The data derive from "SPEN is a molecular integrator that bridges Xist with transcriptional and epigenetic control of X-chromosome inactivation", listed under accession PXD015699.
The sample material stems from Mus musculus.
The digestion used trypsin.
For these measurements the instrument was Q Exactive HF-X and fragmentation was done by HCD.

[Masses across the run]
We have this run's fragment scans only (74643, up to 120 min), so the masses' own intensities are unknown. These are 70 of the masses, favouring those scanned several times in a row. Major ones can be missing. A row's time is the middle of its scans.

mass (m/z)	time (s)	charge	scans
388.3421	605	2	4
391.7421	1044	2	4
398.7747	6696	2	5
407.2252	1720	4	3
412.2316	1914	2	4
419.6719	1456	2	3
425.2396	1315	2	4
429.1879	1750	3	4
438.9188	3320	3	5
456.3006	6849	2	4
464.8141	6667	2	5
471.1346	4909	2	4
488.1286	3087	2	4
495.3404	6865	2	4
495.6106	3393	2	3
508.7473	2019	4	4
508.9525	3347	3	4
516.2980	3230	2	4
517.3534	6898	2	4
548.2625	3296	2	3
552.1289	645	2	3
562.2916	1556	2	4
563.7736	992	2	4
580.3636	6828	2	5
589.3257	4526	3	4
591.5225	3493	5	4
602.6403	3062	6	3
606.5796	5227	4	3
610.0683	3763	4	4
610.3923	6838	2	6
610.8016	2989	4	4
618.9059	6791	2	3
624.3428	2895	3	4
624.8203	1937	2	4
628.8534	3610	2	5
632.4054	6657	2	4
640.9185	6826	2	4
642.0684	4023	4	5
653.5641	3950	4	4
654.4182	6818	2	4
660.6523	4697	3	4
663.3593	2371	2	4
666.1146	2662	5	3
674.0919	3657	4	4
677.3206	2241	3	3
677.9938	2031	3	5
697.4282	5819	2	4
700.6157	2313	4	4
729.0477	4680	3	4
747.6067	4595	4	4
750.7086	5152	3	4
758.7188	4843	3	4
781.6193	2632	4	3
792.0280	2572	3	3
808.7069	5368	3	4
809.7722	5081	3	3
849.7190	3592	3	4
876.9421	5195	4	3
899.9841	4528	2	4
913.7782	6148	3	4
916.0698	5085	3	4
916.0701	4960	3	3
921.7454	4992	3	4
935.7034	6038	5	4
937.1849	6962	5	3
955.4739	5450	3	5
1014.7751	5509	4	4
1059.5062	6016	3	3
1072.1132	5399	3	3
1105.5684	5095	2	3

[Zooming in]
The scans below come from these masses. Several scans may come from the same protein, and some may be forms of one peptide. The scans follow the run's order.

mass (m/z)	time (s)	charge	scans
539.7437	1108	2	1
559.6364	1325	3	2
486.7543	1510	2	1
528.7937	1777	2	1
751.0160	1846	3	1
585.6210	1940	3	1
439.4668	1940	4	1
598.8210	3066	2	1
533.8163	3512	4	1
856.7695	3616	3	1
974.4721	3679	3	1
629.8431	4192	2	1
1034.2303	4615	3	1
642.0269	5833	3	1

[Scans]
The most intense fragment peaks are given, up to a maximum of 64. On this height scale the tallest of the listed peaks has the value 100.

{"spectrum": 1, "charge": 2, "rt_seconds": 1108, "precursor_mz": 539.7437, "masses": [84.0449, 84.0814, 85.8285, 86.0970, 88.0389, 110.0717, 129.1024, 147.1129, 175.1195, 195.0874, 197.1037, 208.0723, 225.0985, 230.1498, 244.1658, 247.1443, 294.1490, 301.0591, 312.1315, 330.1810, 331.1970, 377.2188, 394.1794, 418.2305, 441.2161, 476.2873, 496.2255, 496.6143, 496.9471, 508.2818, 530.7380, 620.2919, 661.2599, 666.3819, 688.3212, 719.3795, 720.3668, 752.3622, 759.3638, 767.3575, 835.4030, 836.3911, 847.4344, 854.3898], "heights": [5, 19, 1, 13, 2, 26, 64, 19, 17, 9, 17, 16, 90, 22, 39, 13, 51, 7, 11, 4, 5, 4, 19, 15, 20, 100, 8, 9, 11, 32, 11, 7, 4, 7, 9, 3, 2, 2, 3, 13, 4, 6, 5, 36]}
Possible sequences:
- SHSFSDSSPK, 75%
Marked peaks:
84.08 K-NH3 immonium
88.04 D immonium
110.07 H immonium
129.10 y1-H2O
147.11 y1
197.10 a2
225.10 b2
244.17 y2
312.13 b3
331.20 y3
418.23 y4
496.23 y9++
530.74 precursor-H2O++
620.29 y6
661.26 b6
767.36 y7
854.39 y8

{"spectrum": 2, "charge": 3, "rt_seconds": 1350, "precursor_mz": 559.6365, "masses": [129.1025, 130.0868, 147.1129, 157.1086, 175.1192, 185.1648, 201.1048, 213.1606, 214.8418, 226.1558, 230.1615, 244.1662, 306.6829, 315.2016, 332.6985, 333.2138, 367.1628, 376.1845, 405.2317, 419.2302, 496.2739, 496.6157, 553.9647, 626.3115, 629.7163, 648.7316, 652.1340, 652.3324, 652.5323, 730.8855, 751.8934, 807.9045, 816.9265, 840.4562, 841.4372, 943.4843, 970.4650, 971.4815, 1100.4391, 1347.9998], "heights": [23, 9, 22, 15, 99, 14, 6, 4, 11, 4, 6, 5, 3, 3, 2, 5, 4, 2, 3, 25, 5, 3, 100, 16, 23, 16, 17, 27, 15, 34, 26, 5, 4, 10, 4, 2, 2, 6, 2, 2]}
Possible sequences: unassigned

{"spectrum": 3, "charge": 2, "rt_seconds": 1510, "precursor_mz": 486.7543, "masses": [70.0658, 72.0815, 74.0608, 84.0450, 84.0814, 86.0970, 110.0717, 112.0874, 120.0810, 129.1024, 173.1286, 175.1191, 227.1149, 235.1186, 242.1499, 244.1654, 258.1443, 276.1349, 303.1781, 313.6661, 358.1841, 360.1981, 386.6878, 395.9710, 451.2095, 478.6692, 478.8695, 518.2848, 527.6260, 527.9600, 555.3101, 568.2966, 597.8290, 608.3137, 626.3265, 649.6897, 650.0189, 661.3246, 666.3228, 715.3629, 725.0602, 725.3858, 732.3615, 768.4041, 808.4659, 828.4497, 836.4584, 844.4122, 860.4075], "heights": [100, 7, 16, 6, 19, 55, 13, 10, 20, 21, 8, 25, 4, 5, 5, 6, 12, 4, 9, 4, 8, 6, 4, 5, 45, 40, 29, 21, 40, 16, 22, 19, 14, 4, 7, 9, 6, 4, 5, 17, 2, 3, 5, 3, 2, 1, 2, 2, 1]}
Possible sequences:
- SGLFQHQR, 98%
From: Zinc finger and SCAN domain-containing protein 26 (Zscan26, Q5RJ54)
Marked peaks:
84.05 Q-NH3 immonium
86.10 L/I immonium
110.07 H immonium
112.09 R-NH3 immonium
120.08 F immonium
175.12 y1
258.14 b3
276.13 y4-NH3++
303.18 y2
358.18 y5++
568.30 y4
715.36 y5
828.45 y6

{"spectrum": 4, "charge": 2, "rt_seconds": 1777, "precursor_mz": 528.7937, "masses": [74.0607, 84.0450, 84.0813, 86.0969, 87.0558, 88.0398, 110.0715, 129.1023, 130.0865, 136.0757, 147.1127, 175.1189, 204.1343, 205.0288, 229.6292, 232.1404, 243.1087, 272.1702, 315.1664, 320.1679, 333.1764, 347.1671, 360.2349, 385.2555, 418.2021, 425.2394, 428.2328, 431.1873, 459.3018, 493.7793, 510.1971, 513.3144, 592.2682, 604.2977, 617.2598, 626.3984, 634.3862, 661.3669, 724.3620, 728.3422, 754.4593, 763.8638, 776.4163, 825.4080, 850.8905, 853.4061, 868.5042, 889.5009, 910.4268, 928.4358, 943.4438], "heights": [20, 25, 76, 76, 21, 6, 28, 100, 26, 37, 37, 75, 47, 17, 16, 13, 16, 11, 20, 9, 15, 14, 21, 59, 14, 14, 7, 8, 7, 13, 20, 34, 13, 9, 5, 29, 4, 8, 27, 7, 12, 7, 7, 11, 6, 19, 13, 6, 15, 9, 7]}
Possible sequences:
- TSNQLQPIR, 99%
From: Flap endonuclease GEN homolog 1 (Gen1, Q8BMI4)
Marked peaks:
74.06 a1
84.05 Q-NH3 immonium
86.10 L/I immonium
87.06 N immonium
175.12 y1
385.26 y3
431.19 b4
513.31 y4
626.40 y5
754.46 y6
868.50 y7

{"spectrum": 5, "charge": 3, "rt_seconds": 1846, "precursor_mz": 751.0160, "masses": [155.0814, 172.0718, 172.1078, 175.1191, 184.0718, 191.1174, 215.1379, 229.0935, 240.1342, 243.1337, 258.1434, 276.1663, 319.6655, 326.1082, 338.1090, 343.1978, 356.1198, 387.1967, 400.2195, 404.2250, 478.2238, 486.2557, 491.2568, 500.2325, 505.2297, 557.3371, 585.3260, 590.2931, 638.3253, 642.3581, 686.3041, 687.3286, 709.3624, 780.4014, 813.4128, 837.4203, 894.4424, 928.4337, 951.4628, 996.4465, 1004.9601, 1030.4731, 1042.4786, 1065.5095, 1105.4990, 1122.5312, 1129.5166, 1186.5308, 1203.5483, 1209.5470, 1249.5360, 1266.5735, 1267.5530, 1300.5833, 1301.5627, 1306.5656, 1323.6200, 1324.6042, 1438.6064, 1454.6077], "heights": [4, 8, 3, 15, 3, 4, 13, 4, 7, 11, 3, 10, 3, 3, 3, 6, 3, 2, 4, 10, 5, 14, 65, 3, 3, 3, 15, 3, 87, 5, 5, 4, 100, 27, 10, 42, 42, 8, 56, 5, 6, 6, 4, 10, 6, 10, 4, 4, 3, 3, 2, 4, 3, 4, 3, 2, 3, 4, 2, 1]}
Possible sequences:
- IEKDVGGNN[Deamidated]GGSGNGGGAAFSQTR, 98%
From: Transcription factor Sp1 (Sp1, O89090)
Marked peaks:
172.07 GN internal
175.12 y1
215.14 a2
229.09 GGN internal
240.13 EK-H2O internal
243.13 b2
258.14 EK internal
276.17 y2
319.67 y5++
343.20 KDV internal
387.20 y3-NH3
400.22 KDVG internal
404.23 y3
486.26 b4
491.26 y4
585.33 b5
638.33 y5
709.36 y6
780.40 y7
813.41 b8
837.42 y8
894.44 y9
928.43 b9
951.46 y10
996.45 y22-NH3++
1004.96 y22++
1042.48 b11
1065.51 y11
1105.50 y12-NH3
1122.53 y12
1129.52 b12
1186.53 b13
1209.55 y13
1249.54 y14-NH3
1266.57 y14
1300.58 b14
1306.57 y15-NH3
1323.62 y15
1454.61 b17-NH3

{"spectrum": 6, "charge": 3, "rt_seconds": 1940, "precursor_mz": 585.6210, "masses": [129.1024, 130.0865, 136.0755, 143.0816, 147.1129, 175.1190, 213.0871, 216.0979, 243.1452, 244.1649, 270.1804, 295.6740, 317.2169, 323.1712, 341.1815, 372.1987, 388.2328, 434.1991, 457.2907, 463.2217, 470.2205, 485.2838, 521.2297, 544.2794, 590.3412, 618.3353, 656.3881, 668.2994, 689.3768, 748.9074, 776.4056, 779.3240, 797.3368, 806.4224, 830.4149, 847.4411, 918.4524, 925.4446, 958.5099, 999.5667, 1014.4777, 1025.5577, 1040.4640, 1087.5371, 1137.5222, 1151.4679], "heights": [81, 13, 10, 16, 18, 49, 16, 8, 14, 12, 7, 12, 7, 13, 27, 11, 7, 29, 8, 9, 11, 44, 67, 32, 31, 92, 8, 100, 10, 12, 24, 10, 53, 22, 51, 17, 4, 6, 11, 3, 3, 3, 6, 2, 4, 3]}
Possible sequences:
- TNRFVPDKEFSGSDR, 99%
From: SNW domain-containing protein 1 (Snw1, Q9CSN1)
Marked peaks:
175.12 y1
213.09 PD internal
216.10 b2
341.18 PDK internal
372.20 b3
434.20 y4
463.22 y8++
470.22 PDKE internal
521.23 y5
544.28 b9++
590.34 a5
618.34 b5
668.30 y6
779.32 y7-H2O
797.34 y7
830.41 b7
925.44 y8
958.51 b8
1040.46 y9
1137.52 y10

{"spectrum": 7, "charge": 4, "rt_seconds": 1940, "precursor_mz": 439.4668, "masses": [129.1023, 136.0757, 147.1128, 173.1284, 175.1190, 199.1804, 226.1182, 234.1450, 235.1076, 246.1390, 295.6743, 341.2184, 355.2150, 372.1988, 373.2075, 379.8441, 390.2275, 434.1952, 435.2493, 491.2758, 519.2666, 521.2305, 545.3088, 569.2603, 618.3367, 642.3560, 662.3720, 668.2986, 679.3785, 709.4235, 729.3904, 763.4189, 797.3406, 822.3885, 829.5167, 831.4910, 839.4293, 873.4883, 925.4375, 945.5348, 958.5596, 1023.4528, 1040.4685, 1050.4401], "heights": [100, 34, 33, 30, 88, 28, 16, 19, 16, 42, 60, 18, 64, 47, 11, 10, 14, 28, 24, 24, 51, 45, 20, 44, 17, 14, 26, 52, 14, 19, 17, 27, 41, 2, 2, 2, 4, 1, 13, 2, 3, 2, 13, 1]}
The same neutral mass as scan 6, in a different charge state and at about the same time. The peaks in common include that scan's b5, y1, y4, y5, y6, y7, y8 and y9.
Possible sequences:
- TNRFVPDKEFSGSDR, 99%
From: SNW domain-containing protein 1 (Snw1, Q9CSN1)
Marked peaks:
175.12 y1
372.20 b3
379.84 y10+++
434.20 y4
491.28 a4
519.27 b4
521.23 y5
569.26 y10++
618.34 b5
668.30 y6
797.34 y7
925.44 y8
1040.47 y9

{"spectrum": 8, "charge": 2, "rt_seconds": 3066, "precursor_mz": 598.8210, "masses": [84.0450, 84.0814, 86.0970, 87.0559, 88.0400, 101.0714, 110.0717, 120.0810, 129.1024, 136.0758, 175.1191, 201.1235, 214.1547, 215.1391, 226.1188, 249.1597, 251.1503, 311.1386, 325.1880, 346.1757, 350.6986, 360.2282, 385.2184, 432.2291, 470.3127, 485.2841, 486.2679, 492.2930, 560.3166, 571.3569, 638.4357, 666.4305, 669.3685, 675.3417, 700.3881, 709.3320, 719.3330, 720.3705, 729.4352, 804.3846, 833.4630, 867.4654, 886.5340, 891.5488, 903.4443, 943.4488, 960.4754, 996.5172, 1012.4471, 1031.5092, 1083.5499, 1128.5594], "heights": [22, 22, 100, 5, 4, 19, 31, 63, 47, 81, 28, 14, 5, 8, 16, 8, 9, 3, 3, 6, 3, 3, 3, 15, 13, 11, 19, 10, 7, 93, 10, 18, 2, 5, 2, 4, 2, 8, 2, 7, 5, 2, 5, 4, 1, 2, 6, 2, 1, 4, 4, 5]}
Possible sequences:
- ISYLTQMNVK, 99%
From: Flap endonuclease GEN homolog 1 (Gen1, Q8BMI4)
Marked peaks:
84.05 Q-NH3 immonium
84.08 K-NH3 immonium
86.10 L/I immonium
87.06 N immonium
101.07 Q immonium
129.10 y1-H2O
136.08 Y immonium
201.12 b2
346.18 b3-H2O
360.23 y3
720.37 y6
833.46 y7
996.52 y8
1083.55 y9

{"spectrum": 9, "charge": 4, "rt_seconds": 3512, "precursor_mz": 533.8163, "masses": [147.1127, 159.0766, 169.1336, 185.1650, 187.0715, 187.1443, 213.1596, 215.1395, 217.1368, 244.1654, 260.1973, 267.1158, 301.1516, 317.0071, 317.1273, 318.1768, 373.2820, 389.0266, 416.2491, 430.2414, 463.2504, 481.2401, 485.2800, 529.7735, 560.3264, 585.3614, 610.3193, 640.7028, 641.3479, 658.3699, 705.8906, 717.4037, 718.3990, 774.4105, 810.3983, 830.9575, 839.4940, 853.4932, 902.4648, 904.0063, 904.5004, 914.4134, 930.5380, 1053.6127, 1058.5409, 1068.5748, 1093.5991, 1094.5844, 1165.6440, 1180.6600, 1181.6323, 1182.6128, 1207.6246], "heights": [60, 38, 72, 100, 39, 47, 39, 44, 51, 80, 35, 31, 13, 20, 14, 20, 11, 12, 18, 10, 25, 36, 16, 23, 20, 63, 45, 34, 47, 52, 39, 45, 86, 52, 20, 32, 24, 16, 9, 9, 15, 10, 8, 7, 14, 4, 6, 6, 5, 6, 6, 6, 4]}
Possible sequences:
- VLLETHQSELRPGSVLLLK, 90%
From: Homologous recombination OB-fold protein (Hrob, Q32P12)
Marked peaks:
147.11 y1
185.17 a2
187.14 y3++
213.16 b2
260.20 y2
373.28 y3
481.24 LETH internal
640.70 y17+++
774.41 b14++
839.49 y15++
904.01 y16++
904.50 y16++ M+1

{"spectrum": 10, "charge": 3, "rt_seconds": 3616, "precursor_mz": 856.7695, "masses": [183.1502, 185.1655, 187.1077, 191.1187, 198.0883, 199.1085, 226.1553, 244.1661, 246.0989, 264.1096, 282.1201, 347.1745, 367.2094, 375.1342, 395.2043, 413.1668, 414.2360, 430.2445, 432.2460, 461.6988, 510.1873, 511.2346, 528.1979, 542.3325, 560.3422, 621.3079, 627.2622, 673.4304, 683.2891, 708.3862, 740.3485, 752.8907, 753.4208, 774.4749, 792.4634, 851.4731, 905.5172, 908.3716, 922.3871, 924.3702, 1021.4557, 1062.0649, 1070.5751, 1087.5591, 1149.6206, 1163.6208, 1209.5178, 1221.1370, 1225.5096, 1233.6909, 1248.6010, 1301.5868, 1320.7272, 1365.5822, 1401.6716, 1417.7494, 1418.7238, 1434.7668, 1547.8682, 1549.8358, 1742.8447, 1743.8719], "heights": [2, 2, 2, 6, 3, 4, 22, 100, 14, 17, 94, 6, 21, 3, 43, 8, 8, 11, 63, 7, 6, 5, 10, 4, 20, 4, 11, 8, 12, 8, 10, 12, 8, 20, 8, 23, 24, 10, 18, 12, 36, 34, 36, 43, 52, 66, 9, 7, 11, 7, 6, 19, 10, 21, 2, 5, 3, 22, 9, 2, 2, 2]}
Possible sequences:
- GSHLPEADDVINSQSLMTLKPTSK, 99%
From: Flap endonuclease GEN homolog 1 (Gen1, Q8BMI4)
Marked peaks:
199.11 PT internal
226.16 KP internal
264.11 b3-H2O
282.12 b3
367.21 a4
395.20 b4
413.17 PEAD internal
414.24 y4-H2O
432.25 y4
461.70 b9++
511.23 b10++
528.20 PEADD internal
542.33 y5-H2O
560.34 y5
621.31 b6
627.26 PEADDV internal
673.43 y6
774.47 y7
905.52 y8
922.39 b9
1021.46 b10
1087.56 y20++
1233.69 y11
1248.60 b12
1320.73 y12
1417.75 y13-NH3
1434.77 y13
1547.87 y14

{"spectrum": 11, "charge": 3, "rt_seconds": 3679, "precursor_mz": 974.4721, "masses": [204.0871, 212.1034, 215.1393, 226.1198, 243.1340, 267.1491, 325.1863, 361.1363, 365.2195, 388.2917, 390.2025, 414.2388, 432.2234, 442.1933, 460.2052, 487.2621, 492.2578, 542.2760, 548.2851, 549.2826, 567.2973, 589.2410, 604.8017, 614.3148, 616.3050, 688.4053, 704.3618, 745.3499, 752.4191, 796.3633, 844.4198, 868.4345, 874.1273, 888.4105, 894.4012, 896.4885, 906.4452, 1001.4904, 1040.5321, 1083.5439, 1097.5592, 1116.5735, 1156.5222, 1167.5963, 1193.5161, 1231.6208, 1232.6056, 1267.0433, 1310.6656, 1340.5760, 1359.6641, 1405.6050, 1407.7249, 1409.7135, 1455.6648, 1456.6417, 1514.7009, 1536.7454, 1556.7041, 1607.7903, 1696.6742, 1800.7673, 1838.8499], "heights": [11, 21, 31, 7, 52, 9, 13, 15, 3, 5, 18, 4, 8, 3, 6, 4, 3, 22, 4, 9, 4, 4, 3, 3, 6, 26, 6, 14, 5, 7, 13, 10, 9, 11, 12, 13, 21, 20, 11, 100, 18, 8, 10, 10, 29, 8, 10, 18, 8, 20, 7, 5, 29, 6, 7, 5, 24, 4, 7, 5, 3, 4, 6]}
Possible sequences:
- SSADVETGDNPLKAEPNLPAAVEEQSPR, 90%
From: Cancer/testis antigen 55 (Ct55, Q14BQ3)
Marked peaks:
325.19 NPL internal
361.14 b4
442.19 b5-H2O
460.21 b5
487.26 y4
542.28 y10++
589.24 b6
616.31 y5
704.36 y13++
745.35 y6
844.42 y7
1083.54 y10
1116.57 y21++
1231.62 y23++
1310.67 y12
1407.72 y13
1514.70 b15
1536.75 y14
1607.79 y15
1838.85 b18
Probable second peptide in the scan: LEFFGFEDHDETGGDEGGSGSSNYKIK, charge 3, m/z 974.76; its peaks: b2 243.13, y3 388.29, b3 390.20, y8 896.49, y10 1040.53, y11 1097.56, y15 1455.66, b15 1696.67

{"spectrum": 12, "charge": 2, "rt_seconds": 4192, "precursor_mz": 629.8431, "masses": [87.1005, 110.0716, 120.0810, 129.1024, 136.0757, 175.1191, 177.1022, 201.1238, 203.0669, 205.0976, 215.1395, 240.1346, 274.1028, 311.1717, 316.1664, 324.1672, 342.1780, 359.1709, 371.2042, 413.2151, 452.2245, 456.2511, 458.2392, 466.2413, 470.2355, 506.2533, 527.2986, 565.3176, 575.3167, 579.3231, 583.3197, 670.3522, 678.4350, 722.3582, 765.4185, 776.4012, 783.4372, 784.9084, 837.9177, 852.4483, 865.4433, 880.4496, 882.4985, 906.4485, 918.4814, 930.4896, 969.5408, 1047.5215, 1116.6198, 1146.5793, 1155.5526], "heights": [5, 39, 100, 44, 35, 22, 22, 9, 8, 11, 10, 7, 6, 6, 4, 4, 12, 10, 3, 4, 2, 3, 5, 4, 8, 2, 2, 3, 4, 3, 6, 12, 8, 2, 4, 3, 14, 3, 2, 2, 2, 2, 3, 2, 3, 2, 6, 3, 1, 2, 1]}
Possible sequences:
- AAFSVLSLGAHSV, 99%
From: Homeobox protein Nkx-6.3 (Nkx6-3, Q3UHX8)
Marked peaks:
110.07 H immonium
120.08 F immonium
201.12 LS internal
324.17 y3-H2O
342.18 y3
359.17 b4-H2O
413.22 y4
452.22 y5-H2O
458.24 b5-H2O
470.24 y5
565.32 y6-H2O
583.32 y6
670.35 y7
765.42 y8-H2O
783.44 y8
882.50 y9
969.54 y10
1116.62 y11

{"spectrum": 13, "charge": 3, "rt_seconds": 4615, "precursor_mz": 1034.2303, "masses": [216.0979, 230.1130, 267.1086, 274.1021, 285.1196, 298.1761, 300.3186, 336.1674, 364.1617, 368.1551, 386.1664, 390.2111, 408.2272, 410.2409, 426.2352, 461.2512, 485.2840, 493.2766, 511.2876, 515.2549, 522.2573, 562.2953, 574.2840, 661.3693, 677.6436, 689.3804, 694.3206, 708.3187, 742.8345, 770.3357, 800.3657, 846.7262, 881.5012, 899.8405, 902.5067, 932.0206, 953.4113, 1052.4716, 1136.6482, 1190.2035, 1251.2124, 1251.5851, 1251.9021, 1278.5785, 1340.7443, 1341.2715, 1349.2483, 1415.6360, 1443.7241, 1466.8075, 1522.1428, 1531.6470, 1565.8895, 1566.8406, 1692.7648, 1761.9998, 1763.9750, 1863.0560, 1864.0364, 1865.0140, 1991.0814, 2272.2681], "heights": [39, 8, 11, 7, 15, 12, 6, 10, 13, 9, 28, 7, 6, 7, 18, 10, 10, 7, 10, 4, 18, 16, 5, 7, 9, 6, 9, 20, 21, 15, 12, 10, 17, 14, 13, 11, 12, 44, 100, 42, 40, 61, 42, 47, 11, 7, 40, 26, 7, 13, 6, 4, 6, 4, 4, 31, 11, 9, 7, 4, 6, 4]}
Possible sequences:
- NTSTPVTQPALQTPVVTNHLVQLVTATNR, 99%
From: Homologous recombination OB-fold protein (Hrob, Q32P12)
Marked peaks:
216.10 b2
230.11 TQ internal
285.12 b3-H2O
298.18 TPV internal
386.17 b4-H2O
390.21 y3
410.24 QPAL internal
426.24 PVTQ internal
461.25 y4
511.29 PALQT internal
562.30 y5
661.37 y6
881.50 y16++
902.51 y8
932.02 y17++
1136.65 y21++
1251.21 y23++
1340.74 y25-NH3++
1349.25 y25++
1466.81 y13
1565.89 y14
1762.00 y16
1863.06 y17
1991.08 y18
2272.27 y21

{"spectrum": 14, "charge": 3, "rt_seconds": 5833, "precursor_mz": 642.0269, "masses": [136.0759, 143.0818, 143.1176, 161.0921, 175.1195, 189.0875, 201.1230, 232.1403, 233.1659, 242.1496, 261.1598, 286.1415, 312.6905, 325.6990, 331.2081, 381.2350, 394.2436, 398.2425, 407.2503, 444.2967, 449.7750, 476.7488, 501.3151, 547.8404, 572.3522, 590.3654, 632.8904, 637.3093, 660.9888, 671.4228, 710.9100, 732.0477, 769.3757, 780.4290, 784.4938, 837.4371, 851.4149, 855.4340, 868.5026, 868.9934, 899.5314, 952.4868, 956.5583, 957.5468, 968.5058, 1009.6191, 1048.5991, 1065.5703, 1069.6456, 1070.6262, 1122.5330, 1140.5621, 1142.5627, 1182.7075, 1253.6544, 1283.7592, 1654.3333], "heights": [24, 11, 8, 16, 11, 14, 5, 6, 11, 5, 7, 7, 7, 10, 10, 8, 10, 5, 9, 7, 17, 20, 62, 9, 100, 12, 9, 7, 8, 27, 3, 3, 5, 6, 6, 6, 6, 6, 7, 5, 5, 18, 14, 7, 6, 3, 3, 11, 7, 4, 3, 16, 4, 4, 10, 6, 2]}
Possible sequences:
- STPAFHTIIGDLVAGLVGR, 99%
From: Nucleolar protein 11 (Nol11, Q8BJW5)
Marked peaks:
161.09 a2
175.12 y1
189.09 b2
232.14 y2
242.15 AGL internal
286.14 b3
331.21 y3
444.30 y4
501.32 y5
572.35 y6
671.42 y7
710.91 y14++
784.49 y8
837.44 b8-H2O
855.43 b8
868.50 y17++
899.53 y9
956.56 y10
968.51 b9
1069.65 y11
1140.56 b11
1182.71 y12
1253.65 b12
1283.76 y13

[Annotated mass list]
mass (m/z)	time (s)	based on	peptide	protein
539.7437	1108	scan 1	SHSFSDSSPK (uncertain)	-
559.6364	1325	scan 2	no label	-
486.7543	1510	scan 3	SGLFQHQR	Zscan26
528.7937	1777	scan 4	TSNQLQPIR	Gen1
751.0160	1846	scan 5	IEKDVGGNN[Deamidated]GGSGNGGGAAFSQTR	Sp1
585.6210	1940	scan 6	TNRFVPDKEFSGSDR	Snw1
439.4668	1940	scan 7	TNRFVPDKEFSGSDR	Snw1
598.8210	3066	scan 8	ISYLTQMNVK	Gen1
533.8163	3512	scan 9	VLLETHQSELRPGSVLLLK	Hrob
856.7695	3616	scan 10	GSHLPEADDVINSQSLMTLKPTSK	Gen1
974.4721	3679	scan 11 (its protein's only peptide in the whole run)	SSADVETGDNPLKAEPNLPAAVEEQSPR	Ct55 (rests on one peptide)
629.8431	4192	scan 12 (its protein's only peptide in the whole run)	AAFSVLSLGAHSV	Nkx6-3 (rests on one peptide)
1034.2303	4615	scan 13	NTSTPVTQPALQTPVVTNHLVQLVTATNR	Hrob
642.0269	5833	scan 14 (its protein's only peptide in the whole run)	STPAFHTIIGDLVAGLVGR	Nol11 (rests on one peptide)

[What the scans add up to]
- Scans 4, 8 and 10: 3 peptides of Flap endonuclease GEN homolog 1 (Gen1, Q8BMI4). These scans cover residues 60-69, 392-400 and 476-499 of its 908 residues.
- Scans 9 and 13: 2 peptides of Homologous recombination OB-fold protein (Hrob, Q32P12). These scans cover residues 319-347 and 495-513 of its 615 residues.